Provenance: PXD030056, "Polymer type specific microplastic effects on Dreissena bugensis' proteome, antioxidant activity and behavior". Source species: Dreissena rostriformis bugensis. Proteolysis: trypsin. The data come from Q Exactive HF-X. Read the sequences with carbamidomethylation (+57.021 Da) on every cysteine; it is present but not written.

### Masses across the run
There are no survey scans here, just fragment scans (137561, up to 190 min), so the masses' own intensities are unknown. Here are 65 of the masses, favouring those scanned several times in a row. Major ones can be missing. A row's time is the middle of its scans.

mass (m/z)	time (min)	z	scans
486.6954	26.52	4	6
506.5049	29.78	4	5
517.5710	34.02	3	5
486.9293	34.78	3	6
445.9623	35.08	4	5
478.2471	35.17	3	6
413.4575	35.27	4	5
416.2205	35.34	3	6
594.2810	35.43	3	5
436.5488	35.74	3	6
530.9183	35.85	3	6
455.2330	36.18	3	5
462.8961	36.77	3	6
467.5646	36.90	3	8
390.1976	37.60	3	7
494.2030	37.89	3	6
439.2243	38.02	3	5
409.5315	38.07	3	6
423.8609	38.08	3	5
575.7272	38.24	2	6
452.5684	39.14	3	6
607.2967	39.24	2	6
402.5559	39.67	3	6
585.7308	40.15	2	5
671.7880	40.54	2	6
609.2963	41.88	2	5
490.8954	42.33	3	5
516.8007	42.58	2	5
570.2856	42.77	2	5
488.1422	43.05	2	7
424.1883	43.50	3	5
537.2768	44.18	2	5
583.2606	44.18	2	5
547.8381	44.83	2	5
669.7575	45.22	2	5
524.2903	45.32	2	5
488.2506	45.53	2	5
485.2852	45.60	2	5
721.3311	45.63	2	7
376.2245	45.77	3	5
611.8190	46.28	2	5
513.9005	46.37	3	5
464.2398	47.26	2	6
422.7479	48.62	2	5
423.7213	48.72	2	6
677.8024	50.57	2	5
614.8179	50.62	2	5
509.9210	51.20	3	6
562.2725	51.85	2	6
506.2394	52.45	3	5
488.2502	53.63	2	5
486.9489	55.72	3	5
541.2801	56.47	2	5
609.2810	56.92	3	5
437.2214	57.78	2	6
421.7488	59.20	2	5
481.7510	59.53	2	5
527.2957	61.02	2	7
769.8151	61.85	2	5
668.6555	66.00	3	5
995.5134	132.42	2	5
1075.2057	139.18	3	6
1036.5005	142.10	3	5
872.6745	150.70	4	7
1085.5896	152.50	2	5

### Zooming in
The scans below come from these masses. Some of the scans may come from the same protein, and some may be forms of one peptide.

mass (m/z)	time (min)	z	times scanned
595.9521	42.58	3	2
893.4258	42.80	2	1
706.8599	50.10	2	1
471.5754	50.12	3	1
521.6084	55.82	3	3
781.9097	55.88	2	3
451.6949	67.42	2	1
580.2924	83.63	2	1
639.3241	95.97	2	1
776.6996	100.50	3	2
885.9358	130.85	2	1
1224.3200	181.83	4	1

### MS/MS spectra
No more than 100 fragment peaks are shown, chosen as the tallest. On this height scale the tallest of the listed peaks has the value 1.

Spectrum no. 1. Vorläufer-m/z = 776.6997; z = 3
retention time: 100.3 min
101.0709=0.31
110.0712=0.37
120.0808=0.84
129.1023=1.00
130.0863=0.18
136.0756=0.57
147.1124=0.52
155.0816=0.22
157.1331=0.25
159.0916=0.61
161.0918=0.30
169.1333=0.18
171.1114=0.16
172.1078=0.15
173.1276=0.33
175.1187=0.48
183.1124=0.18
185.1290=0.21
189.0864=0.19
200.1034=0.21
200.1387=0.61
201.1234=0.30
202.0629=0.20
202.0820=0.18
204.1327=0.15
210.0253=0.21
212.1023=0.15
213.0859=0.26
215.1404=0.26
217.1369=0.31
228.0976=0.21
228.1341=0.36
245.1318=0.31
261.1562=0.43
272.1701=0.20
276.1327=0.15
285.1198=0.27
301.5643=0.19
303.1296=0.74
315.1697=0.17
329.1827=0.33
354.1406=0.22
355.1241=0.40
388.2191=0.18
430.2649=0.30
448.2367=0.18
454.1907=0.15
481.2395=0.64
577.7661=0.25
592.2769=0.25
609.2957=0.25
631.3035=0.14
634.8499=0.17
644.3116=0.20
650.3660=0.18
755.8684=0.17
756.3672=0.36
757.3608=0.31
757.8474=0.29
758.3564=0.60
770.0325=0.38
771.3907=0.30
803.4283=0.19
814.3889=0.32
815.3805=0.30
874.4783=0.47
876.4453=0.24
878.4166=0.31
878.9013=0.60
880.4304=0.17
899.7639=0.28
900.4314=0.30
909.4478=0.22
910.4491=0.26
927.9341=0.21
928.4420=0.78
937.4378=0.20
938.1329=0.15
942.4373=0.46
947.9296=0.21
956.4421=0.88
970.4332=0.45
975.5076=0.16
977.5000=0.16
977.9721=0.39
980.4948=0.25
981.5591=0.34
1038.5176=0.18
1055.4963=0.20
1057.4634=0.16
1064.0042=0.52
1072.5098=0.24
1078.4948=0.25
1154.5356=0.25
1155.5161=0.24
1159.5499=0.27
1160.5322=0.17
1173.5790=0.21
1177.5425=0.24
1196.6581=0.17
Candidates, best first:
- TSDIPNRFENPDWFQGYGGK, probability 0.90
Source protein: Uncharacterized protein (DPMN_121588, A0A9D4JPN7, Dreissena polymorpha)
Peaks accounted for: 129.1023: y1-H2O | 956.4421: y16++ | 120.0808: imm F | 481.2395: y5 | 159.0916: imm W | 758.3564: internal-PNRFEN | 136.0756: imm Y | 147.1124: y1 | 942.4373: y8 | 261.1562: y3 | 756.3672: y7 | 101.0709: imm Q | 161.0918: a2 | 1154.5356: y10 | 577.7661: y10++ | 592.2769: y6-NH3 | 609.2957: y6 | 947.9296: y16-NH3++ | 644.3116: internal-PNRFE | 189.0864: b2 | 130.0863: y1-NH3 | 1057.4634: y9 | 204.1327: y2

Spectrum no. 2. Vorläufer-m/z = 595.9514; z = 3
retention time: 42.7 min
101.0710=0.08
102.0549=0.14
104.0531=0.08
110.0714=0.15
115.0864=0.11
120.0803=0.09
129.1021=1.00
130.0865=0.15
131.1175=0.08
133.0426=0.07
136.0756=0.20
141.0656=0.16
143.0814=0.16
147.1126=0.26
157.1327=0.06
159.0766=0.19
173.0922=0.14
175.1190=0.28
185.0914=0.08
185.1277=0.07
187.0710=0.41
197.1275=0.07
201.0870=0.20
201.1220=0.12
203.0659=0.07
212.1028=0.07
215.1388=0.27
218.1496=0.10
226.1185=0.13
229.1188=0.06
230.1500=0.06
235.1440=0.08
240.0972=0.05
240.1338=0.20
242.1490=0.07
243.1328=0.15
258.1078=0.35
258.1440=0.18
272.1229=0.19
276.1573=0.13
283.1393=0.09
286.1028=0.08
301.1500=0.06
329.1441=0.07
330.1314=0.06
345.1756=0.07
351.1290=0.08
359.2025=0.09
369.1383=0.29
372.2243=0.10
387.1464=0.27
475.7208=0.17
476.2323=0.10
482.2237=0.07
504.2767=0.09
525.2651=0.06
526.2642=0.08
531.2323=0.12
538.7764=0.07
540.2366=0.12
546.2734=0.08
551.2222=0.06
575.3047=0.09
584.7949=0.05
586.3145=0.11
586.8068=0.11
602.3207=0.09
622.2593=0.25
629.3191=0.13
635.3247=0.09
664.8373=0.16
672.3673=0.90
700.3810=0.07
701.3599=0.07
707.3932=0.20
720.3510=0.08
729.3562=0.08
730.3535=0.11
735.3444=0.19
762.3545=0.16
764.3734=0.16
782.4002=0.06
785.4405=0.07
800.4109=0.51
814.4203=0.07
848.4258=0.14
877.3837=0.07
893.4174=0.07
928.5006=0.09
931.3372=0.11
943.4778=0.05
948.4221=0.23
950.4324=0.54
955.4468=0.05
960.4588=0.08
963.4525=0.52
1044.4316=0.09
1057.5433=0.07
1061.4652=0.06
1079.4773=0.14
Candidates, best first:
- ADAAEAAEEKPQVAEEK, probability 0.99
Source protein: Uncharacterized protein (DPMN_005101, A0A9D4MPN3, Dreissena polymorpha)
Peaks accounted for: 129.1021: y1-H2O | 800.4109: y7 | 187.0710: b2 | 258.1078: b3 | 147.1126: y1 | 272.1229: internal-AAE | 159.0766: a2 | 258.1440: y2-H2O | 664.8373: y12++ | 130.0865: y1-NH3 | 102.0549: imm E | 629.3191: y11++ | 276.1573: y2 | 476.2323: y4 | 575.3047: y5 | 928.5006: y8 | 729.3562: y13++ | 720.3510: y13-H2O++ | 101.0710: imm Q | 329.1441: b4 | 1057.5433: y9 | 782.4002: y7-H2O | 330.1314: internal-AEE | 525.2651: internal-PQVAE | 301.1500: a4 | 584.7949: y10-H2O++ | 240.0972: b3-H2O

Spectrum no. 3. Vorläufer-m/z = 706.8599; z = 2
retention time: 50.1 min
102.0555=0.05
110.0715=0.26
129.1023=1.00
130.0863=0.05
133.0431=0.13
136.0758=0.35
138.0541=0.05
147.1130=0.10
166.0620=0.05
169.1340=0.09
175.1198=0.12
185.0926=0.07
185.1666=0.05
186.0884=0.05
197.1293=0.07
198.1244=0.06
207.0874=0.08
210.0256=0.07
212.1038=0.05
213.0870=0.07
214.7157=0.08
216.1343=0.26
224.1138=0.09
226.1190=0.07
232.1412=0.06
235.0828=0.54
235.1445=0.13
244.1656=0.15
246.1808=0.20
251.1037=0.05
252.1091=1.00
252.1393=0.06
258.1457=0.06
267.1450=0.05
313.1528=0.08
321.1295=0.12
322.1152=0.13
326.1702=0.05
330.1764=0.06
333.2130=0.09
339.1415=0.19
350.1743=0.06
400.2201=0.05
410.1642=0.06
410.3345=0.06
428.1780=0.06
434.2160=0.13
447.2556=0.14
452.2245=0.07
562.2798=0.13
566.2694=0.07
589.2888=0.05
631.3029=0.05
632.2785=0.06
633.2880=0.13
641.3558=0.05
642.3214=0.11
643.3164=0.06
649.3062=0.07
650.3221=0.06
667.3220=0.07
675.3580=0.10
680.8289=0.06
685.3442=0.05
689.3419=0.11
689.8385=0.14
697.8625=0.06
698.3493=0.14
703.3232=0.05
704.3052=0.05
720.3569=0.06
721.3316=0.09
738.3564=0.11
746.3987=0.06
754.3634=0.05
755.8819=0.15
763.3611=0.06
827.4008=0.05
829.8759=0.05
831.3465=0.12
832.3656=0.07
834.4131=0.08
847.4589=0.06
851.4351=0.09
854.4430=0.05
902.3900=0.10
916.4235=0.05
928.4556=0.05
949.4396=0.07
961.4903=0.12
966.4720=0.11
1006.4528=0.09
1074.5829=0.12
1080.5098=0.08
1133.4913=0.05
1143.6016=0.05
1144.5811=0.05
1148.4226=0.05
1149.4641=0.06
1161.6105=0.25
Candidates, best first:
- NHSLNTALDNSKV, probability 0.99
Source protein: Uncharacterized protein (DPMN_121588, A0A9D4JPN7, Dreissena polymorpha)
Peaks accounted for: 252.1091: b2 | 235.0828: b2-NH3 | 216.1343: internal-SK | 110.0715: imm H | 1161.6105: y11 | 246.1808: y2 | 339.1415: b3 | 698.3493: parent-NH3++ | 447.2556: y4 | 562.2798: y5 | 322.1152: b3-NH3 | 434.2160: b4-H2O | 961.4903: y9 | 321.1295: b3-H2O | 1074.5829: y10 | 738.3564: b7 | 966.4720: b9 | 675.3580: y6 | 721.3316: b7-NH3 | 851.4351: b8 | 224.1138: a2 | 333.2130: y3 | 1080.5098: b10 | 834.4131: b8-NH3 | 667.3220: b6 | 566.2694: b5 | 452.2245: b4 | 649.3062: b6-H2O | 949.4396: b9-NH3 | 697.8625: parent-H2O++ | 847.4589: y8 | 746.3987: y7 | 330.1764: internal-NSK | 198.1244: internal-SK-H2O | 1144.5811: y11-NH3 | 1143.6016: y11-H2O | 400.2201: internal-LNTA

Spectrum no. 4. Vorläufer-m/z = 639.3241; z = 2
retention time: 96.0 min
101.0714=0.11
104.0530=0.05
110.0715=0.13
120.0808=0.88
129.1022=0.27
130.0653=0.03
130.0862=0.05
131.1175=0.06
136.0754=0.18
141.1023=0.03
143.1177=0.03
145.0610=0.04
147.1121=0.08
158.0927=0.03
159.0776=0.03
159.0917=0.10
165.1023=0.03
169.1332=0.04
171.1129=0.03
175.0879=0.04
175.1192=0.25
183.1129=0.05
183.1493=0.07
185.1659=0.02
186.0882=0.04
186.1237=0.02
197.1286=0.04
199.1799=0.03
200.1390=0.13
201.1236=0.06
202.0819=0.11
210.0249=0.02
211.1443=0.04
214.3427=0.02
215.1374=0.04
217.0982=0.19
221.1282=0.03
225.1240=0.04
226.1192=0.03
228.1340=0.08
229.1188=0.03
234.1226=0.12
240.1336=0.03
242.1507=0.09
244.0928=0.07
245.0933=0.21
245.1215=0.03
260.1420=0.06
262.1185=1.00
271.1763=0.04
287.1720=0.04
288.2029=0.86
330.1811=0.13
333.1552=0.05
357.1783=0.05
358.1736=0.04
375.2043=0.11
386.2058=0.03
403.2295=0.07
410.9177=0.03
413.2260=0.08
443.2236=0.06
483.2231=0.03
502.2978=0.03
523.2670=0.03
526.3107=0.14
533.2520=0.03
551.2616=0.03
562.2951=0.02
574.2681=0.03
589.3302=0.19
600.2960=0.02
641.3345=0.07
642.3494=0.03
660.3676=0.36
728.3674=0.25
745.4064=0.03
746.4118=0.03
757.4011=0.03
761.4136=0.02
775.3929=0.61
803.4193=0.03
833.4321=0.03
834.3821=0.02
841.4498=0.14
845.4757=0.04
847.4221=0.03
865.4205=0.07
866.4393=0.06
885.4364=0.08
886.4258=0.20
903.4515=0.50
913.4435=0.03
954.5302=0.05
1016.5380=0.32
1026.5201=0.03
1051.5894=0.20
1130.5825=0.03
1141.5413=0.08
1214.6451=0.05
Candidates, best first:
- FNIQDASVDLR, probability 0.99
Source protein: Uncharacterized protein (DPMN_005101, A0A9D4MPN3, Dreissena polymorpha)
Peaks accounted for: 262.1185: b2 | 120.0808: imm F | 288.2029: y2 | 775.3929: y7 | 903.4515: y8 | 660.3676: y6 | 1016.5380: y9 | 175.1192: y1 | 245.0933: b2-NH3 | 886.4258: y8-NH3 | 589.3302: y5 | 200.1390: internal-NI-CO | 234.1226: a2 | 101.0714: imm Q | 375.2043: b3 | 242.1507: internal-IQ | 885.4364: y8-H2O | 228.1340: internal-NI | 403.2295: y3 | 244.0928: internal-QD | 443.2236: y8-H2O++ | 201.1236: internal-DL-CO | 357.1783: internal-IQD | 271.1763: y2-NH3 | 358.1736: b3-NH3 | 1130.5825: y10 | 386.2058: y3-NH3 | 502.2978: y4 | 158.0927: y1-NH3 | 159.0776: internal-AS | 229.1188: internal-DL

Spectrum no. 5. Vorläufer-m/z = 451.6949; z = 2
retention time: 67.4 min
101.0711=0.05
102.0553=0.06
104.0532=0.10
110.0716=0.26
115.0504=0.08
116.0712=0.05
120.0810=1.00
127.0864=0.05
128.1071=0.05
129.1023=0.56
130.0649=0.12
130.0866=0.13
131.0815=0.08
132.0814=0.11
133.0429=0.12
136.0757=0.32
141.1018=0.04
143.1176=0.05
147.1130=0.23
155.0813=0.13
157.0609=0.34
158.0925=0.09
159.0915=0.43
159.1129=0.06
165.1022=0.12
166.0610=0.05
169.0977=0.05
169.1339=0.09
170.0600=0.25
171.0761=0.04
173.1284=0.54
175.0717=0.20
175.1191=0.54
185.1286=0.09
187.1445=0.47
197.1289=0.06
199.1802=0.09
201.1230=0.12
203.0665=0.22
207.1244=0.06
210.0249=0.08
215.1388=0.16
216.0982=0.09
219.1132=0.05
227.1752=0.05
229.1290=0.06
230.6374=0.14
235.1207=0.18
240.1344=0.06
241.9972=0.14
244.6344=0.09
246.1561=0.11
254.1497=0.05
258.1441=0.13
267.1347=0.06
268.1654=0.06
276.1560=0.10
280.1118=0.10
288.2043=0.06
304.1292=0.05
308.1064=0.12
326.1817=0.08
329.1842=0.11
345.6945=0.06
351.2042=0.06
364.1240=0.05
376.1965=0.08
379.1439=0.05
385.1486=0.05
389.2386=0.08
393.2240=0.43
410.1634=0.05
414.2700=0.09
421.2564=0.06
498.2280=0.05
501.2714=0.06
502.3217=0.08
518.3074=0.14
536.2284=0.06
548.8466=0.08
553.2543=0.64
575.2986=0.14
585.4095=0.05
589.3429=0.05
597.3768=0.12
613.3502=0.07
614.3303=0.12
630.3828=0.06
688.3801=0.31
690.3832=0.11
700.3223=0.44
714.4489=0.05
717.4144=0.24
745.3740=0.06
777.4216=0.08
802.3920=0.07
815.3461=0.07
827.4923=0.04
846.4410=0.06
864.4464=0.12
Candidates, best first:
- SDFCFAR, probability 0.99
Source protein: Uncharacterized protein (DPMN_056791, A0A9D4CV33, Dreissena polymorpha)
Peaks accounted for: 120.0810: imm F | 553.2543: y4 | 175.1191: y1 | 700.3223: y5 | 393.2240: y3 | 203.0665: b2 | 175.0717: a2 | 133.0429: imm C(cam) | 246.1561: y2 | 158.0925: y1-NH3 | 376.1965: y3-NH3 | 815.3461: y6 | 536.2284: y4-NH3 | 229.1290: y2-NH3 | 379.1439: internal-CFA

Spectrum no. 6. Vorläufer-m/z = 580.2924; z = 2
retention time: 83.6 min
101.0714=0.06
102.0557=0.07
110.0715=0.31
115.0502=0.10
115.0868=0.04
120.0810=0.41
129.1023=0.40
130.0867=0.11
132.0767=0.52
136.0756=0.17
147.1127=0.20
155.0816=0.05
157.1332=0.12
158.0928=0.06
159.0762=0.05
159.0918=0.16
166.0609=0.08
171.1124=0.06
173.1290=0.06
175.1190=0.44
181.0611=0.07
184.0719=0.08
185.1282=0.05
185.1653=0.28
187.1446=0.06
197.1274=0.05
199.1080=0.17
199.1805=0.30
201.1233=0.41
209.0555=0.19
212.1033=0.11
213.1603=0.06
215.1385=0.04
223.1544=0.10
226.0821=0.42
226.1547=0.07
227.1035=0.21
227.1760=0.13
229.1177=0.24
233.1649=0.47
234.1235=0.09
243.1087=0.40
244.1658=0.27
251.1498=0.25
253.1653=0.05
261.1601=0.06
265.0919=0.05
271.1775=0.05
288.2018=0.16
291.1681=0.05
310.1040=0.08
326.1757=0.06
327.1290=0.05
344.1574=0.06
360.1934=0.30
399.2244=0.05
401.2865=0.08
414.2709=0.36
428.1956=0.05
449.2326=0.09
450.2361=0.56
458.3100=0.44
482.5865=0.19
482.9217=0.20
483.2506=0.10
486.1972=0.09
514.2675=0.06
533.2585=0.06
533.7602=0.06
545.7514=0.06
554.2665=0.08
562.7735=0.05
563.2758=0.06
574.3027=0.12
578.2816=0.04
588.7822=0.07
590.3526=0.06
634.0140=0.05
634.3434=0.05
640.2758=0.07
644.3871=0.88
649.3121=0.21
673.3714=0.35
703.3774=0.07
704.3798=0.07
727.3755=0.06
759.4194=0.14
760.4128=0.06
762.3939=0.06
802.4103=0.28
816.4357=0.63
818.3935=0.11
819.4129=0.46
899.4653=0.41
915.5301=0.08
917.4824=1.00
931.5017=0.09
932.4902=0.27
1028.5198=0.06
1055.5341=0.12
Candidates, best first:
- NQTGDWGLIR, probability 0.90
Source protein: Uncharacterized protein (DPMN_005101, A0A9D4MPN3, Dreissena polymorpha)
Peaks accounted for: 917.4824: y8 | 644.3871: y5 | 816.4357: y7 | 450.2361: y8-H2O++ | 458.3100: y4 | 175.1190: y1 | 226.0821: b2-NH3 | 899.4653: y8-H2O | 243.1087: b2 | 288.2018: y2 | 159.0918: imm W | 759.4194: y6 | 401.2865: y3 | 158.0928: y1-NH3 | 514.2675: y9-H2O++ | 1028.5198: y9-NH3 | 101.0714: imm Q | 344.1574: b3 | 327.1290: b3-NH3 | 271.1775: y2-NH3

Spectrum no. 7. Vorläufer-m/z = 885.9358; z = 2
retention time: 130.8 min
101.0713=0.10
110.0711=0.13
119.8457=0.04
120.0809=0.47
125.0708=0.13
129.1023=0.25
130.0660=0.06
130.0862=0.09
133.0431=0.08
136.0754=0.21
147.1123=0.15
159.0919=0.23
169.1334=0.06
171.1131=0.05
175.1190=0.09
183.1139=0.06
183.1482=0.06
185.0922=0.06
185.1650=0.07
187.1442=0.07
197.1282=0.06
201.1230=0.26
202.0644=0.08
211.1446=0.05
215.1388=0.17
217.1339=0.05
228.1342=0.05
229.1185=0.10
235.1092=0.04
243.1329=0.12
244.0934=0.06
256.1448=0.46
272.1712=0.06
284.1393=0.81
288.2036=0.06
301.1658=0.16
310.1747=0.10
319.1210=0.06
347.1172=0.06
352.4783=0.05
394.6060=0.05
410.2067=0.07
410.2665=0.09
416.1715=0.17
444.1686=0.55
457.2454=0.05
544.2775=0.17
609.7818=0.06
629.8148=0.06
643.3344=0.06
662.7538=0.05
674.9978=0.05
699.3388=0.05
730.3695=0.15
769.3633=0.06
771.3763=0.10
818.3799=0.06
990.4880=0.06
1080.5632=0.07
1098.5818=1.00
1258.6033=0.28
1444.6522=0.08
Candidates, best first:
- EVPWCPGTLSVSFYK selected as M+1, probability 0.99
Source protein: Uncharacterized protein (DPMN_005101, A0A9D4MPN3, Dreissena polymorpha)
Peaks accounted for: 1098.5818: y10 | 284.1393: internal-PW | 444.1686: internal-PWC | 120.0809: imm F | 256.1448: internal-PW-CO | 1258.6033: y11 | 201.1230: a2 | 129.1023: y1-H2O | 159.0919: imm W | 136.0754: imm Y | 215.1388: internal-TL | 544.2775: y4 | 730.3695: y6 | 147.1123: y1 | 771.3763: y13++ | 310.1747: y2 | 229.1185: b2 | 130.0862: y1-NH3 | 133.0431: imm C(cam) | 1080.5632: y10-H2O | 187.1442: internal-TL-CO | 319.1210: internal-WC-CO | 629.8148: y11++ | 643.3344: y5 | 347.1172: internal-WC | 169.1334: internal-VP-CO | 197.1282: internal-VP | 457.2454: y3 | 235.1092: internal-SF

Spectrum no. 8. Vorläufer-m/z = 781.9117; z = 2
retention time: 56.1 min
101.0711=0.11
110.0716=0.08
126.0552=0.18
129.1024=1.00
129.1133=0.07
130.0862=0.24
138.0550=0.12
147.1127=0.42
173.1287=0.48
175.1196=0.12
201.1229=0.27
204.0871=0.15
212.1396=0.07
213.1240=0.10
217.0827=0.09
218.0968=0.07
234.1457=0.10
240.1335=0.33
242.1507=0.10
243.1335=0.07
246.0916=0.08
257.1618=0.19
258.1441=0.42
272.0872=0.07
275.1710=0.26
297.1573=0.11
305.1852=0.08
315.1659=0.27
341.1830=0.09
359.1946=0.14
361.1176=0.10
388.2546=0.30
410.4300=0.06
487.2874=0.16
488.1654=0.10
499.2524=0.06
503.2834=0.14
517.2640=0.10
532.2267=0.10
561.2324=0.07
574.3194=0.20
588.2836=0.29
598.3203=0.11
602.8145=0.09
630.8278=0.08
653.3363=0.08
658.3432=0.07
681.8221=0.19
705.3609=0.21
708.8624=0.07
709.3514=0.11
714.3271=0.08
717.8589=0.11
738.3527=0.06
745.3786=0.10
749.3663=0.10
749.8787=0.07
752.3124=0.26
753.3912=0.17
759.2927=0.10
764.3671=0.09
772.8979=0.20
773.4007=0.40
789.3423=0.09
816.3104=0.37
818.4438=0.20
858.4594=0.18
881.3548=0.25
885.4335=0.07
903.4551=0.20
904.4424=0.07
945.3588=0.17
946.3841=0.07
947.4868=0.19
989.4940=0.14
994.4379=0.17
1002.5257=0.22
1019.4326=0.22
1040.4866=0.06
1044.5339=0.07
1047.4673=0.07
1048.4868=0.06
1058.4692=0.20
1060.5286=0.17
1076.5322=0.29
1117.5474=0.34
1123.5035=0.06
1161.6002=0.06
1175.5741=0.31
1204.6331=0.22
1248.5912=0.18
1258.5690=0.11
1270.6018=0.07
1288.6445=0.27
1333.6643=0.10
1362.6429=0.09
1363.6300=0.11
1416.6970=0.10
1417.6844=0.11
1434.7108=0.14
Candidates, best first:
- KTEKEELMADLQK, probability 0.99
Source protein: Uncharacterized protein (DPMN_056791, A0A9D4CV33, Dreissena polymorpha)
Peaks accounted for: 129.1024: y1-H2O | 258.1441: y2-NH3 | 147.1127: y1 | 773.4007: parent-NH3++ | 1175.5741: b10 | 388.2546: y3 | 1076.5322: y9 | 588.2836: b10++ | 1288.6445: b11 | 275.1710: y2 | 130.0862: y1-NH3 | 1204.6331: y10 | 705.3609: y6 | 574.3194: y5 | 818.4438: y7 | 772.8979: parent-H2O++ | 947.4868: y8 | 257.1618: y2-H2O | 858.4594: b7 | 1060.5286: b9 | 487.2874: b4 | 503.2834: y4 | 1434.7108: y12 | 989.4940: b8 | 359.1946: b3 | 717.8589: y12++ | 101.0711: imm Q | 598.3203: b5-H2O | 1417.6844: y12-NH3 | 709.3514: y12-NH3++ | 1416.6970: b12 | 745.3786: b6 | 242.1507: internal-LQ | 1333.6643: y11 | 213.1240: b2-NH3 | 602.8145: y10++ | 341.1830: b3-H2O | 212.1396: b2-H2O | 243.1335: internal-EL | 708.8624: b12++

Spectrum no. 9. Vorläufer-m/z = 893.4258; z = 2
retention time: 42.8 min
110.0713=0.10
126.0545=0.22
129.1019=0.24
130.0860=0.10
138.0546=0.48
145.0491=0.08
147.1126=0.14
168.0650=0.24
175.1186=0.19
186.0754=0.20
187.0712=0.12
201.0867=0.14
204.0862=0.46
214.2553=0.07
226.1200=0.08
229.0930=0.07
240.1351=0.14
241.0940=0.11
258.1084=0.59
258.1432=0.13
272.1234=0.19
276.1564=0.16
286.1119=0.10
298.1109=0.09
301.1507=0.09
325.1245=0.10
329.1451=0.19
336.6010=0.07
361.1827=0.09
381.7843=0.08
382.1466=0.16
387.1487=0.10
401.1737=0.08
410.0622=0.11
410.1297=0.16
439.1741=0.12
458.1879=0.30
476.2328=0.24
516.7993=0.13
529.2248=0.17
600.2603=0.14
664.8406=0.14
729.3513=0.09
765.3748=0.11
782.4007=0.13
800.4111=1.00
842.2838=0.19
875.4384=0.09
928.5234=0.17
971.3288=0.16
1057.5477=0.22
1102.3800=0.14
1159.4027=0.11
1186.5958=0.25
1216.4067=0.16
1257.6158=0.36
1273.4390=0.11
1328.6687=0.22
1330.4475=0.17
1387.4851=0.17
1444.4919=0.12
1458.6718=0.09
The same neutral mass as scan 2, in a different charge state and at about the same time. The peaks in common include that scan's b4, y1, y2, y4, y7, y9, y12++ and y13++.
Candidates, best first:
- ADAAEAAEEKPQVAEEK, probability 0.99
Source protein: Uncharacterized protein (DPMN_005101, A0A9D4MPN3, Dreissena polymorpha)
Peaks accounted for: 800.4111: y7 | 258.1084: b3 | 1257.6158: y11 | 458.1879: b5 | 1186.5958: y10 | 476.2328: y4 | 129.1019: y1-H2O | 1328.6687: y12 | 1057.5477: y9 | 272.1234: internal-AAE | 329.1451: b4 | 529.2248: b6 | 928.5234: y8 | 276.1564: y2 | 600.2603: b7 | 664.8406: y12++ | 201.0867: internal-AE | 147.1126: y1 | 258.1432: y2-H2O | 782.4007: y7-H2O | 187.0712: b2 | 130.0860: y1-NH3 | 387.1487: internal-DAAE | 301.1507: a4 | 729.3513: y13++ | 226.1200: internal-PQ

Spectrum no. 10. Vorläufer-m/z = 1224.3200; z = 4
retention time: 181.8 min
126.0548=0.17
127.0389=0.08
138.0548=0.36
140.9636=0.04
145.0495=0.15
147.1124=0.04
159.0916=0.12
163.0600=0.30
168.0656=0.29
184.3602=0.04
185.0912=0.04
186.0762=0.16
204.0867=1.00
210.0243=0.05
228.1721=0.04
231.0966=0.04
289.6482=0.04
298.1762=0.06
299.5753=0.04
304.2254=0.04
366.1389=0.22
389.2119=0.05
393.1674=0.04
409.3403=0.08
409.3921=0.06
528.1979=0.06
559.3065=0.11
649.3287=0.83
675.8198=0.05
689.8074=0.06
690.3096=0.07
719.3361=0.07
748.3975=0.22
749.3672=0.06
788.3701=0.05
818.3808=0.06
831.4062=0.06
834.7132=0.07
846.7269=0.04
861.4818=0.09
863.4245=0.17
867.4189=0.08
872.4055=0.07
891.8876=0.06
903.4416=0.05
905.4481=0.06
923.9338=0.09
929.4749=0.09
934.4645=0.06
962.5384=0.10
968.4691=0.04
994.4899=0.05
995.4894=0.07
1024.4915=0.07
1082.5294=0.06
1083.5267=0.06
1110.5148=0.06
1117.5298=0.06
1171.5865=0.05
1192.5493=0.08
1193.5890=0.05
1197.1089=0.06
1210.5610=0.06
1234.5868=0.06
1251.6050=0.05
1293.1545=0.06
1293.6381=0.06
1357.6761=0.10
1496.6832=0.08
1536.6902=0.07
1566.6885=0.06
Candidates, best first: none found

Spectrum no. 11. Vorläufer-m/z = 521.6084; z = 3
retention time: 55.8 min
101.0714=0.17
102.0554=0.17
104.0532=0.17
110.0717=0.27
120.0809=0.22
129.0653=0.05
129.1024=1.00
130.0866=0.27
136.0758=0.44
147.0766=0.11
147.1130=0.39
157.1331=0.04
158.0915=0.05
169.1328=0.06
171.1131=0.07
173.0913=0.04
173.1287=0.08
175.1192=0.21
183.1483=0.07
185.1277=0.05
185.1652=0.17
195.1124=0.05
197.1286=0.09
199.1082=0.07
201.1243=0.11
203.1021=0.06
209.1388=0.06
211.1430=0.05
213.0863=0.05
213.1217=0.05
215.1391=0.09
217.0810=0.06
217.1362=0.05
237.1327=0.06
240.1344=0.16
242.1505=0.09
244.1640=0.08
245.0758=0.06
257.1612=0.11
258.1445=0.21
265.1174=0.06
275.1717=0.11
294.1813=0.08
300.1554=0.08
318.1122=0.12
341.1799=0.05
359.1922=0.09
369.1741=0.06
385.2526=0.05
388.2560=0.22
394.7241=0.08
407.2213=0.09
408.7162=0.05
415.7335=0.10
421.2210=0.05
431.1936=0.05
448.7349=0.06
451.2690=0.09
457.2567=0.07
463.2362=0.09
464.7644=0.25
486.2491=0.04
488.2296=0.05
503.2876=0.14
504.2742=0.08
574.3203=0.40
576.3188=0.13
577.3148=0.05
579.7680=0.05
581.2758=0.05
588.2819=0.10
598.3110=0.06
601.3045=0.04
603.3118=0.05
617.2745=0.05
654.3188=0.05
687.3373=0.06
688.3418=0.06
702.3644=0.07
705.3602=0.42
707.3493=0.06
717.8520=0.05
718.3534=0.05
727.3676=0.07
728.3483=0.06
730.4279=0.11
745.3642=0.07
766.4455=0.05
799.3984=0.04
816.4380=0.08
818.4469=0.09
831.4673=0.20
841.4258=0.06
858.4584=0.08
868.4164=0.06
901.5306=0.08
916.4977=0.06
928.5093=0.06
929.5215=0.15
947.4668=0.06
Same neutral mass as scan 8, at another charge and at about the same time. Shared peaks include scan 8's b10++, y1, y2, y3, y4, y5, y6 and y7.
Candidates, best first:
- KTEKEELMADLQK, probability 0.99
Source protein: Uncharacterized protein (DPMN_056791, A0A9D4CV33, Dreissena polymorpha)
Peaks accounted for: 129.1024: y1-H2O | 705.3602: y6 | 574.3203: y5 | 147.1130: y1 | 130.0866: y1-NH3 | 388.2560: y3 | 258.1445: y2-NH3 | 101.0714: imm Q | 104.0532: imm M | 102.0554: imm E | 503.2876: y4 | 318.1122: internal-MAD | 275.1717: y2 | 257.1612: y2-H2O | 588.2819: b10++ | 818.4469: y7 | 359.1922: b3 | 300.1554: b5-NH3++ | 858.4584: b7 | 727.3676: b6-H2O | 728.3483: b6-NH3 | 841.4258: b7-NH3 | 213.1217: b2-NH3 | 431.1936: internal-LMAD | 579.7680: b10-NH3++ | 421.2210: b7-NH3++ | 341.1799: b3-H2O

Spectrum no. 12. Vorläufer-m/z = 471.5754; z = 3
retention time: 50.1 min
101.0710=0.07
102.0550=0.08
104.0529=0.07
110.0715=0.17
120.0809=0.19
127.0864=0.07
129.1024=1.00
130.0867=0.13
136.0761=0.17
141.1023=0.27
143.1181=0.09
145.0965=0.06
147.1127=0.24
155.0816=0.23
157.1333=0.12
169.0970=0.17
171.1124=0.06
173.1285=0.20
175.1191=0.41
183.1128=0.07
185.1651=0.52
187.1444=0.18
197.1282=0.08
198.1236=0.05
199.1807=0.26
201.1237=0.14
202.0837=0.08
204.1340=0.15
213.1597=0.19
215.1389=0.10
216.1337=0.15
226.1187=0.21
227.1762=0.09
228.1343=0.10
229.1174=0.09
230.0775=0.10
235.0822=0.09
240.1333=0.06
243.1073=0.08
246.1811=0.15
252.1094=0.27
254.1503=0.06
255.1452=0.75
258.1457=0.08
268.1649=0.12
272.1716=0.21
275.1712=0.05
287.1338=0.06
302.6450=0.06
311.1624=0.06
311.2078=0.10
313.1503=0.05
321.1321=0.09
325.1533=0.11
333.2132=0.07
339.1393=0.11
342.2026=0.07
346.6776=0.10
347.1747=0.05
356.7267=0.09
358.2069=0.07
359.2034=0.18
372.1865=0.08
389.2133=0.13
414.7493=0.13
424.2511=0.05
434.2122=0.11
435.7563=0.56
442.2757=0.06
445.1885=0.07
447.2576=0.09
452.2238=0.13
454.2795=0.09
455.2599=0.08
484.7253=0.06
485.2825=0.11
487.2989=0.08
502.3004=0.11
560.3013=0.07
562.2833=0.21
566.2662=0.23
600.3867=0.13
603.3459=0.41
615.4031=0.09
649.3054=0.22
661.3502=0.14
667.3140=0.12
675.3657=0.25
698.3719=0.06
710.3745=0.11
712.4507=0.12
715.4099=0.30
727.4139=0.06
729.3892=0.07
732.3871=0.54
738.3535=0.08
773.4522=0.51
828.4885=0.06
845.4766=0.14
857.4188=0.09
Same neutral mass as scan 3, in a different charge state and at about the same time. Shared peaks include scan 3's b5, b6, b7, y2, y3, y4, y5 and y6.
Candidates, best first:
- NHSLNTALDNSKV, probability 0.99
Source protein: Uncharacterized protein (DPMN_121588, A0A9D4JPN7, Dreissena polymorpha)
Peaks accounted for: 252.1094: b2 | 675.3657: y6 | 566.2662: b5 | 649.3054: b6-H2O | 562.2833: y5 | 110.0715: imm H | 246.1811: y2 | 452.2238: b4 | 667.3140: b6 | 434.2122: b4-H2O | 325.1533: b6-H2O++ | 339.1393: b3 | 235.0822: b2-NH3 | 447.2576: y4 | 321.1321: b3-H2O | 738.3535: b7 | 333.2132: y3
Looks chimeric with: APGITLNQK [z=2] - 147.1127: y1 | 169.0970: b2 | 226.1187: b3 | 275.1712: y2 | 389.2133: y3 | 502.3004: y4 | 603.3459: y5 | 773.4522: y7

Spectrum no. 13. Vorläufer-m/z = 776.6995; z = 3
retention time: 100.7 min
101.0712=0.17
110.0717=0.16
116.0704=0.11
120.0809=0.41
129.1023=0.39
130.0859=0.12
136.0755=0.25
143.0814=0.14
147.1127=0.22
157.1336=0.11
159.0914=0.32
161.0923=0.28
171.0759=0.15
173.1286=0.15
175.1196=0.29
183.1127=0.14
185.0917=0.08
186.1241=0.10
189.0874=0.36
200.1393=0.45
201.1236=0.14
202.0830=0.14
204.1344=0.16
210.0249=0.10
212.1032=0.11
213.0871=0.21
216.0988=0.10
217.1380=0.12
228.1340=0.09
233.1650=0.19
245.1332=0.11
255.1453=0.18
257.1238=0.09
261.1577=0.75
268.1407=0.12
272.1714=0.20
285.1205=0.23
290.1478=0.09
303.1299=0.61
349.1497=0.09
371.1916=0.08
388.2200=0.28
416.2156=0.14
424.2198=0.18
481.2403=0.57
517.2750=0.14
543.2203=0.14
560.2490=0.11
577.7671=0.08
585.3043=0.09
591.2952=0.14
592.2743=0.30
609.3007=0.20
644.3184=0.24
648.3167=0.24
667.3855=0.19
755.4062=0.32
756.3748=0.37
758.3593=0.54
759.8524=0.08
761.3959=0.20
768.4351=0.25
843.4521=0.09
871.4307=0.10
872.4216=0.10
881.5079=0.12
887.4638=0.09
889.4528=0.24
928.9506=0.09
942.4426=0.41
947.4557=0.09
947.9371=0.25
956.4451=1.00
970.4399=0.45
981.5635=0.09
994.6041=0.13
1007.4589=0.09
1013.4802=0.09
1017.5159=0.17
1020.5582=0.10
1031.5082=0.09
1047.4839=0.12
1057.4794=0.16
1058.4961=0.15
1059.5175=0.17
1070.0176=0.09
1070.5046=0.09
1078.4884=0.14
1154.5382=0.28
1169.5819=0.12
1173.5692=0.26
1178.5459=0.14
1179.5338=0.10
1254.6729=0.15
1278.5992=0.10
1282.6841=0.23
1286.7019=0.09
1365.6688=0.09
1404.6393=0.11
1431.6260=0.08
The same precursor as scan 1 and at about the same time. The peaks in common include scan 1's y5, y6, y7, y8, y9, y10, y10++ and y16++.
Candidates, best first:
- TSDIPNRFENPDWFQGYGGK, probability 0.90
Source protein: Uncharacterized protein (DPMN_121588, A0A9D4JPN7, Dreissena polymorpha)
Peaks accounted for: 956.4451: y16++ | 261.1577: y3 | 481.2403: y5 | 758.3593: internal-PNRFEN | 120.0809: imm F | 942.4426: y8 | 129.1023: y1-H2O | 756.3748: y7 | 189.0874: b2 | 159.0914: imm W | 592.2743: y6-NH3 | 161.0923: a2 | 1154.5382: y10 | 947.9371: y16-NH3++ | 136.0755: imm Y | 644.3184: internal-PNRFE | 147.1127: y1 | 609.3007: y6 | 424.2198: y4 | 101.0712: imm Q | 1057.4794: y9 | 204.1344: y2 | 171.0759: b2-H2O | 130.0859: y1-NH3 | 186.1241: y2-H2O | 947.4557: y16-H2O++ | 1070.5046: y18++ | 349.1497: internal-QGY | 577.7671: y10++

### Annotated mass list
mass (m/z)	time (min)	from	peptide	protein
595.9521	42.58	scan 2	ADAAEAAEEKPQVAEEK	Uncharacterized protein (A0A9D4MPN3)
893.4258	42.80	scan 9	ADAAEAAEEKPQVAEEK	Uncharacterized protein (A0A9D4MPN3)
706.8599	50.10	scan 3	NHSLNTALDNSKV	Uncharacterized protein (A0A9D4JPN7)
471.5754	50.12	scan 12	NHSLNTALDNSKV	Uncharacterized protein (A0A9D4JPN7)
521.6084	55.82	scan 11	KTEKEELMADLQK	Uncharacterized protein (A0A9D4CV33)
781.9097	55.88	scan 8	KTEKEELMADLQK	Uncharacterized protein (A0A9D4CV33)
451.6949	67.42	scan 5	SDFCFAR	Uncharacterized protein (A0A9D4CV33)
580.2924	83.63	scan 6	NQTGDWGLIR	Uncharacterized protein (A0A9D4MPN3)
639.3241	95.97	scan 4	FNIQDASVDLR	Uncharacterized protein (A0A9D4MPN3)
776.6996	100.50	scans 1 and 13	TSDIPNRFENPDWFQGYGGK	Uncharacterized protein (A0A9D4JPN7)
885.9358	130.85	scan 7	EVPWCPGTLSVSFYK selected as M+1	Uncharacterized protein (A0A9D4MPN3)
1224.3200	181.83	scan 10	no label	-

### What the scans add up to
- Scans 1, 3, 12 and 13: 2 peptides of Uncharacterized protein (DPMN_121588, A0A9D4JPN7, Dreissena polymorpha). These scans cover residues 19-38 and 84-96 of its 96 residues.
- Scans 2, 4, 6, 7 and 9: 4 peptides of Uncharacterized protein (DPMN_005101, A0A9D4MPN3, Dreissena polymorpha). These scans cover residues 84-93, 117-131, 151-161 and 250-266 of its 396 residues.
- Scans 5, 8 and 11: 2 peptides of Uncharacterized protein (DPMN_056791, A0A9D4CV33, Dreissena polymorpha). These scans cover residues 23-42 of its 83 residues.